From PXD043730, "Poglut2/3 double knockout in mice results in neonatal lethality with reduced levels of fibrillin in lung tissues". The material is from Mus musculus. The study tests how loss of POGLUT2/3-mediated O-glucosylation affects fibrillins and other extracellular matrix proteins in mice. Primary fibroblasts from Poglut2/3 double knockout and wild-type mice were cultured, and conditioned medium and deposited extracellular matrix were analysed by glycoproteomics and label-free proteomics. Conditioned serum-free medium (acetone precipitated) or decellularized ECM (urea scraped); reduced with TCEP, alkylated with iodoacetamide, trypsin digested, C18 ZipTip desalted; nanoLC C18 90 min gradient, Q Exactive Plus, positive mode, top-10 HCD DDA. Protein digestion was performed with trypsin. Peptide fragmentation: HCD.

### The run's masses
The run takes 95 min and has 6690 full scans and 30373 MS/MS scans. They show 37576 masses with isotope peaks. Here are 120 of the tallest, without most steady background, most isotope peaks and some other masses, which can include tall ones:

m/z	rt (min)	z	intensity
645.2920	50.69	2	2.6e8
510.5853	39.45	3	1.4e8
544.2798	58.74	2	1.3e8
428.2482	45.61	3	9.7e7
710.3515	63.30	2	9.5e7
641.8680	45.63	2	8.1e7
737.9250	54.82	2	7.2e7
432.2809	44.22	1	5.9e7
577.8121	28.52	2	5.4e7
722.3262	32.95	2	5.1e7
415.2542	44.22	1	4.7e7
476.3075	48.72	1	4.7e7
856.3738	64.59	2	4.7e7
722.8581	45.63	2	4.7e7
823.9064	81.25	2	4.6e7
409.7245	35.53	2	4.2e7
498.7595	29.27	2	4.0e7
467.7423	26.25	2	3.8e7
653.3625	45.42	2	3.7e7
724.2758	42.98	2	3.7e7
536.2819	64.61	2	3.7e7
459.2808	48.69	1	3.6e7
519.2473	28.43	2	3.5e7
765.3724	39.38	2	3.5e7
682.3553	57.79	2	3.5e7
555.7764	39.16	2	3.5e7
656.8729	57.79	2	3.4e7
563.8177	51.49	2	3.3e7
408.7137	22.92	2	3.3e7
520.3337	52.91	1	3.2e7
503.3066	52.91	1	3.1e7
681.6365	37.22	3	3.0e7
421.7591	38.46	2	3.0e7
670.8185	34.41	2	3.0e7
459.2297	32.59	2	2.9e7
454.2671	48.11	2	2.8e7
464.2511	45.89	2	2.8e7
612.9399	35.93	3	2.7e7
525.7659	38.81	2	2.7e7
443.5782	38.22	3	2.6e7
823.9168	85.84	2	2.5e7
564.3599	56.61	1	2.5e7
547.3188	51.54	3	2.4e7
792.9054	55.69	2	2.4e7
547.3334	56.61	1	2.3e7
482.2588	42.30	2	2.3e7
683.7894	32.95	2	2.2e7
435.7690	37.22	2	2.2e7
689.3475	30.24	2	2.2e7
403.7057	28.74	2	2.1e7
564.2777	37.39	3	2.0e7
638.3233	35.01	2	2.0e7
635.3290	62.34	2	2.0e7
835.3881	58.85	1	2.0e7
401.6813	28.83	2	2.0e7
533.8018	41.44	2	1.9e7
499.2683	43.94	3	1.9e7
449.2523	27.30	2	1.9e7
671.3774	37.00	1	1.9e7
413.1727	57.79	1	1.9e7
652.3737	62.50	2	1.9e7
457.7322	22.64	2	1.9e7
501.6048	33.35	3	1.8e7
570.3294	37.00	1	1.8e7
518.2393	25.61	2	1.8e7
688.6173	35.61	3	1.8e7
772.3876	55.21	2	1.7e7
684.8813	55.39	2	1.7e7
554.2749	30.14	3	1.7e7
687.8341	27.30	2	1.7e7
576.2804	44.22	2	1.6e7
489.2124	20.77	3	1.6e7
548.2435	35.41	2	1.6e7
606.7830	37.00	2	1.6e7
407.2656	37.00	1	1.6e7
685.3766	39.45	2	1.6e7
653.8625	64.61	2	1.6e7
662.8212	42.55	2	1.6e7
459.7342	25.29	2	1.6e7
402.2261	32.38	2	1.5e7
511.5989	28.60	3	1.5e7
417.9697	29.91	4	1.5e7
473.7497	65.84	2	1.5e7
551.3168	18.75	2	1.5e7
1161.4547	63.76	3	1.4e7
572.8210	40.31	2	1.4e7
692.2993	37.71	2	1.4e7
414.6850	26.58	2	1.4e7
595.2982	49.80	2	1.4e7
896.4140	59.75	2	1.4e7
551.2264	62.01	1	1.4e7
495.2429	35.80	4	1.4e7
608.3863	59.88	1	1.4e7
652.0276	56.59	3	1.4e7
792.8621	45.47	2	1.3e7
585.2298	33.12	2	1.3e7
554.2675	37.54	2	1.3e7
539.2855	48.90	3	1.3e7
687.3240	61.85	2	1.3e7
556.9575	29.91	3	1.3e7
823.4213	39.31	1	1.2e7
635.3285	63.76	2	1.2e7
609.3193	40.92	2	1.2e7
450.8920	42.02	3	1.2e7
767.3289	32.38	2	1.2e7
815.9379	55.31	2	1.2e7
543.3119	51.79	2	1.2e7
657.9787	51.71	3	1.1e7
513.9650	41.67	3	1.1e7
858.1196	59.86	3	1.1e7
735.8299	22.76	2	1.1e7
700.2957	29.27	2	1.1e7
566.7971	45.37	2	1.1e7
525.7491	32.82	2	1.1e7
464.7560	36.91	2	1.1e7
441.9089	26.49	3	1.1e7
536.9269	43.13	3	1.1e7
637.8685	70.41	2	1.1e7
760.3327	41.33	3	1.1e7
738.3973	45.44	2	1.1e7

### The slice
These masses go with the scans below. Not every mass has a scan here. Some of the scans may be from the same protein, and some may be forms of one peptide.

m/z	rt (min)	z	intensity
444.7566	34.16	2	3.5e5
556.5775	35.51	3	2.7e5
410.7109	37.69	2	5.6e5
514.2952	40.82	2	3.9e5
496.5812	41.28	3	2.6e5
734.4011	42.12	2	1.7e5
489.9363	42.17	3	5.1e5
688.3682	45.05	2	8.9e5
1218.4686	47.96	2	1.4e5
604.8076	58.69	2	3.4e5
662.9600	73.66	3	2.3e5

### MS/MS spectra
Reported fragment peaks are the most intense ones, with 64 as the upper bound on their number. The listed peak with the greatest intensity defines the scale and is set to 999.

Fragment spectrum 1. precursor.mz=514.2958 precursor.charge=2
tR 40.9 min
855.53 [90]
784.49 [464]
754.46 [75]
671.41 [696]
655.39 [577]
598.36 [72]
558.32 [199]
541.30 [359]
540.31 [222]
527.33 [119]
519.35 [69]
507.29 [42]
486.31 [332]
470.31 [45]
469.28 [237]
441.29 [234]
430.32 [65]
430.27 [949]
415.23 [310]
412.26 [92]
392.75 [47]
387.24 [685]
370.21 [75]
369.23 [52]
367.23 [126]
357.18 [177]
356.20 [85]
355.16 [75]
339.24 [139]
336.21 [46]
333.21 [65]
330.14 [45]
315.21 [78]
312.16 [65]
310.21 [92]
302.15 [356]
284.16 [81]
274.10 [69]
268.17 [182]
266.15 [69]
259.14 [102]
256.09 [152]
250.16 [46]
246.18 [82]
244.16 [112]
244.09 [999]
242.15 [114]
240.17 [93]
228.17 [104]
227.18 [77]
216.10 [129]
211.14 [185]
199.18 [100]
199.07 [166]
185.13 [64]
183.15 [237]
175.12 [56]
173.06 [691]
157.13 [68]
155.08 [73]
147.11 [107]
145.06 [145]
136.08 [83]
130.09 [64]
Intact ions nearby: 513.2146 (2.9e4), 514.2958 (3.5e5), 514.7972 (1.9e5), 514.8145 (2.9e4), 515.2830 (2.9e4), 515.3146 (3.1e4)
Labelled peaks: y1 +K 147.11, y2 +V 246.18, y3 +S 333.21, y4 +P 430.27, y5 +Q 558.32, y6 +L 671.41, y6 2+ 336.21, y7 +L 784.49, y7 2+ 392.75, y8 +A 855.53, b2 +DG 173.06, b3 +A 244.09, b4 +L 357.18, y1-NH3 130.09, y2-H2O 228.17, y4-H2O 412.26, y5-H2O 540.31, y5-NH3 541.30, a2 145.06, a3 216.10, AL-CO internal 157.13, AL internal 185.13, LL-CO internal 199.18, LL internal 227.18, LQ internal 242.15, PSV-H2O internal 266.15, PSV internal 284.16
Ranking:
1. DGALLQPSVK - 0.99

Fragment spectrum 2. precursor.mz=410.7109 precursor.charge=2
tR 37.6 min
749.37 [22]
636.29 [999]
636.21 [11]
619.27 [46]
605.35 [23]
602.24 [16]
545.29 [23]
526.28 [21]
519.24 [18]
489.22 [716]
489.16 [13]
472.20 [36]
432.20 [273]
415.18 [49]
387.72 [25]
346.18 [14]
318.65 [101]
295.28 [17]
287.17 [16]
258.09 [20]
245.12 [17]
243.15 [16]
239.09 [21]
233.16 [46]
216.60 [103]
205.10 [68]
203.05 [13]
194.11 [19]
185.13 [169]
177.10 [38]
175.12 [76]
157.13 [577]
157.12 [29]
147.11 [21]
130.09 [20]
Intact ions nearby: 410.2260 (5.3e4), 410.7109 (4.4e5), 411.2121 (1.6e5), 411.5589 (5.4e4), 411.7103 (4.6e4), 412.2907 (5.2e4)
Labelled peaks: y1 +R 175.12, y3 +PC[Carbamidomethyl] 432.20, y4 +G 489.22, y4 2+ 245.12, y5 +F 636.29, y5 2+ 318.65, b2 +AL 185.13, y3-NH3 415.18, y4-NH3 472.20, y5-NH3 619.27, a2 157.13, FG-CO internal 177.10, FG internal 205.10, PC[Carbamidomethyl] internal 258.09
Ranking:
1. ALFGPC[Carbamidomethyl]R - 0.99

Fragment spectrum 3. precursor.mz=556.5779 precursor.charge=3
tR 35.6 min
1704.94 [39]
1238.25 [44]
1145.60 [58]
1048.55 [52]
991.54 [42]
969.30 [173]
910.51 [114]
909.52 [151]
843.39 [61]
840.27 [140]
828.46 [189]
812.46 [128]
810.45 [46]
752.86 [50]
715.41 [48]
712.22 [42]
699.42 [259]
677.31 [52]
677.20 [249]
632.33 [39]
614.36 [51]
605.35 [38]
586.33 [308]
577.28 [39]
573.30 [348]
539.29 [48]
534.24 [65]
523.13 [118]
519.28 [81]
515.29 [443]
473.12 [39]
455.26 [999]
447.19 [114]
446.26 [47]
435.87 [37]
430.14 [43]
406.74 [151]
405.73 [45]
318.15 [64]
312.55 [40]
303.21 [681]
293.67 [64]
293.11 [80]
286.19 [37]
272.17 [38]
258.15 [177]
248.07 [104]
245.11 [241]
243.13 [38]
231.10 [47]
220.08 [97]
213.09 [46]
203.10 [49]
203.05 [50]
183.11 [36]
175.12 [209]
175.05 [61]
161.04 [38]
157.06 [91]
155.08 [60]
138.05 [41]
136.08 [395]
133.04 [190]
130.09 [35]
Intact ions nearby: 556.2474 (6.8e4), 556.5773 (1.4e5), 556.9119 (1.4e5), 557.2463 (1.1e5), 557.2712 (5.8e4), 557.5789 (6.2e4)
Labelled peaks: y1 +R 175.12, y2 +K 303.21, y4 +PD 515.29, y4 2+ 258.15, y5 +A 586.33, y5 2+ 293.67, y6 +L 699.42, y7 +E 828.46, y8 +Y 991.54, y9 +G 1048.55, y10 +P 1145.60, y10 2+ 573.30, b2 +C[Carbamidomethyl]S 248.07, b4 +C[Carbamidomethyl]D 523.13, b6 +PG 677.20, b7 +Y 840.27, b8 +E 969.30, y2-NH3 286.19, y7-H2O 810.45, y7-H2O 2+ 405.73, a1 133.04, a2 220.08, PG internal 155.08, DP internal 213.09, EL internal 243.13, YE internal 293.11, PGY internal 318.15, C[Carbamidomethyl]DPG internal 430.14, PGYE internal 447.19, imm(Y) 136.08
Ranking:
1. C[Carbamidomethyl]SC[Carbamidomethyl]DPGYELAPDKR - 0.99

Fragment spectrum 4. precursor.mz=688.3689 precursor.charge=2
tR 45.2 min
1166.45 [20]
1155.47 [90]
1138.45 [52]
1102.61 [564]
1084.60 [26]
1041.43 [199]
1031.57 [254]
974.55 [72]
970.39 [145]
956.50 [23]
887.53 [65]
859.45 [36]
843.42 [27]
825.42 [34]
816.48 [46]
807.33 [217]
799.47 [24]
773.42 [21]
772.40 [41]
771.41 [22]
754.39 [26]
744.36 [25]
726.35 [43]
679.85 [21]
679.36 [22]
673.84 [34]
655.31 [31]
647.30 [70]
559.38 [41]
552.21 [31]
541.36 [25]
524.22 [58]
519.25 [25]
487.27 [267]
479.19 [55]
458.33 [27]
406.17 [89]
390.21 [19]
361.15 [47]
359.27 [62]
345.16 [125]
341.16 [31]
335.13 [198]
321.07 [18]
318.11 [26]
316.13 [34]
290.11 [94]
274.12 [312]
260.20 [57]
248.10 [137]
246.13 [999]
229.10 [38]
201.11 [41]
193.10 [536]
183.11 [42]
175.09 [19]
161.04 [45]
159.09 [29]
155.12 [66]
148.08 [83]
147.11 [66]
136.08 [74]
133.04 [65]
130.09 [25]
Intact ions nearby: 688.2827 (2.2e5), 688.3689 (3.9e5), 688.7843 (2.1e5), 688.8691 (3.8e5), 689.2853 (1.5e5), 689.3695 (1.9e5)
Labelled peaks: y1 +K 147.11, y2 +L 260.20, y3 +V 359.27, y4 +V 458.33, y5 +T 559.38, y7 +QE 816.48, y8 +A 887.53, y9 +S 974.55, y10 +G 1031.57, y11 +A 1102.61, b2 +C[Carbamidomethyl]I 274.12, b3 +A 345.16, y1-NH3 130.09, y11-H2O 1084.60, a1 133.04, a2 246.13, prec-H2O 2+ 679.36, prec-NH3 2+ 679.85
Ranking:
1. C[Carbamidomethyl]IAGSAQETVVLK - 0.99

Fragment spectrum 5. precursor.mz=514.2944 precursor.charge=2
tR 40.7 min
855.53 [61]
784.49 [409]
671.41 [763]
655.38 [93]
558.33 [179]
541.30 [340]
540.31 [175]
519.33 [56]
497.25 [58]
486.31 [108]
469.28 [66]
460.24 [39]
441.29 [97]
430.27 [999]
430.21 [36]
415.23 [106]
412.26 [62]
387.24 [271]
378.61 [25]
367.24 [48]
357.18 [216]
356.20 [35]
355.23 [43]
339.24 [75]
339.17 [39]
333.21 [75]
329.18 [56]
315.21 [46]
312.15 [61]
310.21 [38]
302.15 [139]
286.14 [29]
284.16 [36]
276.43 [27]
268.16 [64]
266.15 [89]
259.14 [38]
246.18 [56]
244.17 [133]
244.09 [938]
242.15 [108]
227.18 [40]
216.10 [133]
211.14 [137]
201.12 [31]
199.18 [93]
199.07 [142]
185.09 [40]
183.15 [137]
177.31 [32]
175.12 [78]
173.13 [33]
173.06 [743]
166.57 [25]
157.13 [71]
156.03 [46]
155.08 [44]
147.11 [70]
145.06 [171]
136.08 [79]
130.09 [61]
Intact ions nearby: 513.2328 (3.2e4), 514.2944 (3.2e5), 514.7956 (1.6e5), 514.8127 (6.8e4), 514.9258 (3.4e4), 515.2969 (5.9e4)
The same precursor as scan 1 and at about the same time. Shared peaks include that scan's y1, y2, y3, y4, y5, y6, y7 and y8.
Labelled peaks: y1 +K 147.11, y2 +V 246.18, y3 +S 333.21, y4 +P 430.27, y5 +Q 558.33, y6 +L 671.41, y7 +L 784.49, y8 +A 855.53, b2 +DG 173.06, b3 +A 244.09, b4 +L 357.18, y1-NH3 130.09, y3-H2O 315.21, y4-H2O 412.26, y5-H2O 540.31, y5-NH3 541.30, b4-H2O 339.17, a2 145.06, a3 216.10, a4 329.18, PS internal 185.09, LL-CO internal 199.18, LL internal 227.18, LQ internal 242.15, PSV-H2O internal 266.15, PSV internal 284.16, LLQ internal 355.23
Ranking:
1. DGALLQPSVK - 0.99

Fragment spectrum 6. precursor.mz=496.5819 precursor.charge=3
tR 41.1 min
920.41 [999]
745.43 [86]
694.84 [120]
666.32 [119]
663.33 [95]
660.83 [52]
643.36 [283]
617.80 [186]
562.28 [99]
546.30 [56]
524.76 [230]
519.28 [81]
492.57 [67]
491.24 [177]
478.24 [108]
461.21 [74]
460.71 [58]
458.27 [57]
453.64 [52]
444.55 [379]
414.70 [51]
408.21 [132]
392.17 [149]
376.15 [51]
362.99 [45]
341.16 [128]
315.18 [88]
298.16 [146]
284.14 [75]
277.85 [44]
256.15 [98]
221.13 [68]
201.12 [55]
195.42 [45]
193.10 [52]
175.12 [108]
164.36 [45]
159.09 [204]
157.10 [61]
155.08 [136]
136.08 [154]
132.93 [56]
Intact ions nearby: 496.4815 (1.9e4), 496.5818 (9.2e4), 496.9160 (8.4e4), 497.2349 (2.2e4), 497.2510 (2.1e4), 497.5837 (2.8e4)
Labelled peaks: y1 +R 175.12, y3 +C[Carbamidomethyl]G 392.17, y4 +V 491.24, y5 +A 562.28, y6 +T 663.33, y8 +PC[Carbamidomethyl] 920.41, y8 2+ 460.71, y9 2+ +K 524.76, y10 2+ +W 617.80, y11 2+ +P 666.32, y11 3+ 444.55, y12 2+ +G 694.84, b2 +VG 157.10, GP internal 155.08, PW-CO internal 256.15, PW internal 284.14, WK internal 315.18, GPW internal 341.16, imm(W) 159.09
Ranking:
1. VGPWKPC[Carbamidomethyl]TAVC[Carbamidomethyl]GR - 0.99

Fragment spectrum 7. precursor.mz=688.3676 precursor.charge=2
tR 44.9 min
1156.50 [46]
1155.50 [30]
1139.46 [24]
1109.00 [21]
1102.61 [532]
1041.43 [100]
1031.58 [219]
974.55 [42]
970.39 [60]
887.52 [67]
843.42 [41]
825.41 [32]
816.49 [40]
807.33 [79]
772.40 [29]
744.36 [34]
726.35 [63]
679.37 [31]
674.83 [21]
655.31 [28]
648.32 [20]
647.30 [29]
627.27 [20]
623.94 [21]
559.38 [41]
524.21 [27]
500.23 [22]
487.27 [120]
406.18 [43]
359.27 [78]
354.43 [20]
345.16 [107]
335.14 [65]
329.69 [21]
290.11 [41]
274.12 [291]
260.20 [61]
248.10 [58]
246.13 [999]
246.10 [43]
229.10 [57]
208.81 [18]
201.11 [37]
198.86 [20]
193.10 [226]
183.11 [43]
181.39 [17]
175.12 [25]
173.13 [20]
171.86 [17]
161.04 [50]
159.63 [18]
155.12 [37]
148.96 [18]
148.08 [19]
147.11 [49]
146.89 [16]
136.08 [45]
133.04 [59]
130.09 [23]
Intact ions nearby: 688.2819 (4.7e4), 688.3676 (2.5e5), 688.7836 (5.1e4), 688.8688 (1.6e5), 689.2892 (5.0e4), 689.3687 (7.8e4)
Same precursor as scan 4 and at about the same time. Shared peaks include scan 4's y2, y3, y5, y7, y8, y9, y10 and y11.
Labelled peaks: y1 +K 147.11, y2 +L 260.20, y3 +V 359.27, y5 +TV 559.38, y7 +QE 816.49, y8 +A 887.52, y9 +S 974.55, y10 +G 1031.58, y11 +A 1102.61, b2 +C[Carbamidomethyl]I 274.12, b3 +A 345.16, y1-NH3 130.09, a1 133.04, a2 246.13, prec-H2O 2+ 679.37
Ranking:
1. C[Carbamidomethyl]IAGSAQETVVLK - 0.99

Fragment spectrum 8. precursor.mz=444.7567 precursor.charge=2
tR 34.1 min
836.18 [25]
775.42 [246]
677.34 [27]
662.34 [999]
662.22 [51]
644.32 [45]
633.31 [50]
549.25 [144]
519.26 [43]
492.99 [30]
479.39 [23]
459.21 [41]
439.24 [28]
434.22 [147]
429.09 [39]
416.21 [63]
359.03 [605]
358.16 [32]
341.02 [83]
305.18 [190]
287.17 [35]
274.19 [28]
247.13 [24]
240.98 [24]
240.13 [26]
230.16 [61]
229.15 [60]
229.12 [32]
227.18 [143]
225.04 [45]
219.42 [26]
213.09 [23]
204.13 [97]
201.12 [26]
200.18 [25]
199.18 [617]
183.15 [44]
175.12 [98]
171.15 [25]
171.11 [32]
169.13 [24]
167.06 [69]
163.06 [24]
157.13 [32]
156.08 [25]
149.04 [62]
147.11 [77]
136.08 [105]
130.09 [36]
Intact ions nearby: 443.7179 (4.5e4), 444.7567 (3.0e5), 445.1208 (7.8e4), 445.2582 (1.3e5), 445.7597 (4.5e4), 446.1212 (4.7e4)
Labelled peaks: y1 +K 147.11, y2 +G 204.13, y3 +T 305.18, y4 +E 434.22, y5 +D 549.25, y6 +L 662.34, y7 +I 775.42, b2 +II 227.18, y1-NH3 130.09, y3-H2O 287.17, y4-H2O 416.21, y6-H2O 644.32, a2 199.18, LD-CO internal 201.12, LD internal 229.12, LDE internal 358.16, LDET internal 459.21, a2 13C 200.18
Ranking:
1. IILDETGK - 0.99

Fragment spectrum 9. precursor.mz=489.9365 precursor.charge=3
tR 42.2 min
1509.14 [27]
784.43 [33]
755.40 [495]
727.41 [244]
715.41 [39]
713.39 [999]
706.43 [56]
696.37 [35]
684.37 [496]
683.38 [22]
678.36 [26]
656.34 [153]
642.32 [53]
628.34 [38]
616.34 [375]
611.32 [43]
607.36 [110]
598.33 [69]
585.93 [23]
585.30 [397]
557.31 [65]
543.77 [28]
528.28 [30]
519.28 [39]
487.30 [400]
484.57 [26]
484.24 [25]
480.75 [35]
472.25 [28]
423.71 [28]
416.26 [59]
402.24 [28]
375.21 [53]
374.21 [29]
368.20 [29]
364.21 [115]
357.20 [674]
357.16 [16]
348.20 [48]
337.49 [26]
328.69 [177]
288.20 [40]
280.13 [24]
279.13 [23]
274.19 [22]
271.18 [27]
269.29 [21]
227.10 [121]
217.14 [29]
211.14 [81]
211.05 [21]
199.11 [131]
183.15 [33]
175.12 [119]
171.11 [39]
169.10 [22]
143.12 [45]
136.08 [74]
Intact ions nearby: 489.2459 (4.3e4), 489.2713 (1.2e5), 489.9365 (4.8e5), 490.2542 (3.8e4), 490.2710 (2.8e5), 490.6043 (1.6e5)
Labelled peaks: y1 +R 175.12, y2 +L 288.20, y3 +Q 416.26, y4 +A 487.30, y5 +E 616.34, y6 +P 713.39, y6 2+ 357.20, y7 +A 784.43, b2 +GI 171.11, b5 +REE 585.30, b6 +V 684.37, b7 +A 755.40, y2-NH3 271.18, y5-H2O 598.33, y6-NH3 696.37, y6-H2O 2+ 348.20, a2 143.12, a5 557.31, a7 727.41, AP internal 169.10, PE-CO internal 199.11, PE internal 227.10, IREE internal 528.28
Ranking:
1. GIREEVAPEAQLR - 0.99

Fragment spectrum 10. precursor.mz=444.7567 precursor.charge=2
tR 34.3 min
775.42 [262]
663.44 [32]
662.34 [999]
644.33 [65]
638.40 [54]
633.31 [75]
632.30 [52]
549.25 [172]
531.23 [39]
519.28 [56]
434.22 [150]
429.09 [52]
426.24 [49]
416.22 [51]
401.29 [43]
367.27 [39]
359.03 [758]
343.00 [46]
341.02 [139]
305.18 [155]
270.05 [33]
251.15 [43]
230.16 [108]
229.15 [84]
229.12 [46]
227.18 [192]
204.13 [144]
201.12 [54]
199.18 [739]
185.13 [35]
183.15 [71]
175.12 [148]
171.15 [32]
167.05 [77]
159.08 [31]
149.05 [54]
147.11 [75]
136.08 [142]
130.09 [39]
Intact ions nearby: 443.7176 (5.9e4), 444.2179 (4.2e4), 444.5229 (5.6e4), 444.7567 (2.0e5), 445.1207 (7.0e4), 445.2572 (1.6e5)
Same precursor as scan 8 and at about the same time. The peaks in common include that scan's b2, y1, y2, y3, y4, y5, y6 and y7.
Labelled peaks: y1 +K 147.11, y2 +G 204.13, y3 +T 305.18, y4 +E 434.22, y5 +D 549.25, y6 +L 662.34, y7 +I 775.42, b2 +II 227.18, y1-NH3 130.09, y4-H2O 416.22, y6-H2O 644.33, a2 199.18, TG internal 159.08, LD-CO internal 201.12, LD internal 229.12
Ranking:
1. IILDETGK - 0.99

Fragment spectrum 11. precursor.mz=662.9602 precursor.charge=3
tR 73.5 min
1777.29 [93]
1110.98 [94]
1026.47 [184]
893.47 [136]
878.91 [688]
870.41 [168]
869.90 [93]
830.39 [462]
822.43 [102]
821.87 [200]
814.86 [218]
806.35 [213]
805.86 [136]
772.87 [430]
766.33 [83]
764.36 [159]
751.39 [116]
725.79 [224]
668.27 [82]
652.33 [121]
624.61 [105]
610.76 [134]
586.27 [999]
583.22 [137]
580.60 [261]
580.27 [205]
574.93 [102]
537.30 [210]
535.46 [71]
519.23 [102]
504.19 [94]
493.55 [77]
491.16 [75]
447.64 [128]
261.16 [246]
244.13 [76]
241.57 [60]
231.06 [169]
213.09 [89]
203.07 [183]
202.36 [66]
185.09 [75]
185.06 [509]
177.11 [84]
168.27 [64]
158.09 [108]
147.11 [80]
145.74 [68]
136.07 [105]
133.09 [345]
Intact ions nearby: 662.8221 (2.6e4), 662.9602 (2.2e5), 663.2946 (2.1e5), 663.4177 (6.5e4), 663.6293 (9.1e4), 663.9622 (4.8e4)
Labelled peaks: no assignments
Ranking: unassigned

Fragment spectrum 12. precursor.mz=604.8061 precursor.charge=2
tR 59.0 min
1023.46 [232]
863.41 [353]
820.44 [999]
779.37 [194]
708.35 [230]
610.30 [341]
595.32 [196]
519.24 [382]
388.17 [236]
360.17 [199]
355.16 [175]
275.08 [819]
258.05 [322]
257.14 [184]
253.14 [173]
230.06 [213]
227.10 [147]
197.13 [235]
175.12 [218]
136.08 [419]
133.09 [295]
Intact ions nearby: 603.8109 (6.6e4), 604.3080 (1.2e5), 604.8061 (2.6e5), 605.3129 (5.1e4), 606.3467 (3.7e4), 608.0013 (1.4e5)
Labelled peaks: y5 610.30, y7 +PI 820.44, b2 +C[Carbamidomethyl]N 275.08, b3 +I 388.17, b2-NH3 258.05, a3 360.17
Ranking:
1. C[Carbamidomethyl]NIPIMGFQK via the M+1 peak - 0.75

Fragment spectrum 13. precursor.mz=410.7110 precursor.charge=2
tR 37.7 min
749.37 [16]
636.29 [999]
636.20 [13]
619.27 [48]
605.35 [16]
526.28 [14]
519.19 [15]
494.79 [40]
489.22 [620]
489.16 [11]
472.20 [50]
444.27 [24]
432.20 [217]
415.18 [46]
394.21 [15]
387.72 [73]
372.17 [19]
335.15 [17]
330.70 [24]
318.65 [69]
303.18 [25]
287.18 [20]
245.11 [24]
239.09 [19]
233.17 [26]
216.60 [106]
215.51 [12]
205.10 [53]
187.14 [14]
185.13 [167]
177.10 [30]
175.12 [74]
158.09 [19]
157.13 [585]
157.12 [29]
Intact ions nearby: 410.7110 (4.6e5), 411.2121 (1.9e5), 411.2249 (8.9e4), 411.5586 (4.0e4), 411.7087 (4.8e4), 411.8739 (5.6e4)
The same precursor as scan 2 and at about the same time. Recurring here: that scan's b2, y1, y3, y4, y4 2+, y5 and y5 2+.
Labelled peaks: y1 +R 175.12, y2 +C[Carbamidomethyl] 335.15, y3 +P 432.20, y4 +G 489.22, y4 2+ 245.11, y5 +F 636.29, y5 2+ 318.65, y6 +L 749.37, b2 +AL 185.13, y1-NH3 158.09, y3-NH3 415.18, y4-NH3 472.20, y5-NH3 619.27, a2 157.13, FG-CO internal 177.10, FG internal 205.10
Ranking:
1. ALFGPC[Carbamidomethyl]R - 0.99

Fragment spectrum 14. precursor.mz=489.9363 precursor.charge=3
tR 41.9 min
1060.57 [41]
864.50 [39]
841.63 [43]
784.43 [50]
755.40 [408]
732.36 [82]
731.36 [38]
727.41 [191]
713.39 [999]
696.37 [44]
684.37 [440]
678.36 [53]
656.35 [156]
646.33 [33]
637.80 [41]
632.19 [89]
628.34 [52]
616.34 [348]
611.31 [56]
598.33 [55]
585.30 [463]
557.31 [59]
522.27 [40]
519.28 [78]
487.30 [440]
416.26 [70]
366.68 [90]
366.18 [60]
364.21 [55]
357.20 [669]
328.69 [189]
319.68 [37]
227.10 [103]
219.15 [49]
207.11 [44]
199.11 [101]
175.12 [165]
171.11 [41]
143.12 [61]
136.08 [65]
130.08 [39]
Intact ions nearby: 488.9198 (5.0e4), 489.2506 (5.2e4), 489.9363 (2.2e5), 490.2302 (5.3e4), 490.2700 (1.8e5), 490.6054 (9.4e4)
Same precursor as scan 9 and at about the same time. The peaks in common include that scan's b7, y1, y3, y4, y5, y6, y6 2+ and y7.
Labelled peaks: y1 +R 175.12, y3 +QL 416.26, y4 +A 487.30, y5 +E 616.34, y6 +P 713.39, y6 2+ 357.20, y7 +A 784.43, b2 +GI 171.11, b5 +REE 585.30, b6 +V 684.37, b7 +A 755.40, y5-H2O 598.33, y6-NH3 696.37, a2 143.12, a5 557.31, a7 727.41, PE-CO internal 199.11, PE internal 227.10
Ranking:
1. GIREEVAPEAQLR - 0.99

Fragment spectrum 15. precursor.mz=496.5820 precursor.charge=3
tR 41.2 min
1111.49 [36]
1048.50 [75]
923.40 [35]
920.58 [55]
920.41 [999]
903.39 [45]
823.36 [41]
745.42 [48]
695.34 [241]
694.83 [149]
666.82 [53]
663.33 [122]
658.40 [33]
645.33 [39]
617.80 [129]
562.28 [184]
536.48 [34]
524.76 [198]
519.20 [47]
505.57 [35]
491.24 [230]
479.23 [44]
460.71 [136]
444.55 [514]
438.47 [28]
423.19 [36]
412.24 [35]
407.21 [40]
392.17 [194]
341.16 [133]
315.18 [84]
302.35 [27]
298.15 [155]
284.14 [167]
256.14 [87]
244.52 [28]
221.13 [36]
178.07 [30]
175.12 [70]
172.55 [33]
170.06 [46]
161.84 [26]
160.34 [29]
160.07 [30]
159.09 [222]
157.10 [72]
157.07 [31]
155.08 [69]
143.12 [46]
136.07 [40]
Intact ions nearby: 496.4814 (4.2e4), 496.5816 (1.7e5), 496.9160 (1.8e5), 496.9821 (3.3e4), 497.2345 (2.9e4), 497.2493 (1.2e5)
The same precursor as scan 6 and at about the same time. The peaks in common include that scan's y5, y6, y8, y8 2+, y9 2+, y10 2+, y11 3+ and y12 2+.
Labelled peaks: y1 +R 175.12, y3 +C[Carbamidomethyl]G 392.17, y4 +V 491.24, y5 +A 562.28, y6 +T 663.33, y7 +C[Carbamidomethyl] 823.36, y8 +P 920.41, y8 2+ 460.71, y9 +K 1048.50, y9 2+ 524.76, y10 2+ +W 617.80, y11 3+ +P 444.55, y12 2+ +G 694.83, b2 +VG 157.10, GP internal 155.08, PW-CO internal 256.14, PW internal 284.14, WK internal 315.18, GPW internal 341.16, imm(W) 159.09, y12 2+ 13C 695.34
Ranking:
1. VGPWKPC[Carbamidomethyl]TAVC[Carbamidomethyl]GR - 0.99

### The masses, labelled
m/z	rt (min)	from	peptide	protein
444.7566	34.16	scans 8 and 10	IILDETGK	Adamtsl3
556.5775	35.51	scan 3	C[Carbamidomethyl]SC[Carbamidomethyl]DPGYELAPDKR	Bmp1
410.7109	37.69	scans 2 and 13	ALFGPC[Carbamidomethyl]R	Adamtsl3
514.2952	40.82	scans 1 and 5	DGALLQPSVK	Adamtsl3
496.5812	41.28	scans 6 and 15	VGPWKPC[Carbamidomethyl]TAVC[Carbamidomethyl]GR	Adamtsl3
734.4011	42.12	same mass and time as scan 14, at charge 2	GIREEVAPEAQLR	Adamtsl3
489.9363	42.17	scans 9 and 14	GIREEVAPEAQLR	Adamtsl3
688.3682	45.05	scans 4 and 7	C[Carbamidomethyl]IAGSAQETVVLK	Adamtsl3
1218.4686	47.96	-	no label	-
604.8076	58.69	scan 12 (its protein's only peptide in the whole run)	C[Carbamidomethyl]NIPIMGFQK via the M+1 peak (uncertain)	Loxl2, if the peptide is right (rests on one peptide)
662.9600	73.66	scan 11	no label	-

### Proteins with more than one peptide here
- Scans 1, 2, 4, 5, 6, 7, 8, 9, 10, 13, 14 and 15: 6 peptides of ADAMTS-like 3 (Adamtsl3, G3UXC7). These scans cover residues 995-1007, 1071-1077, 1153-1165, 1244-1261 and 1619-1631 of its 1706 residues.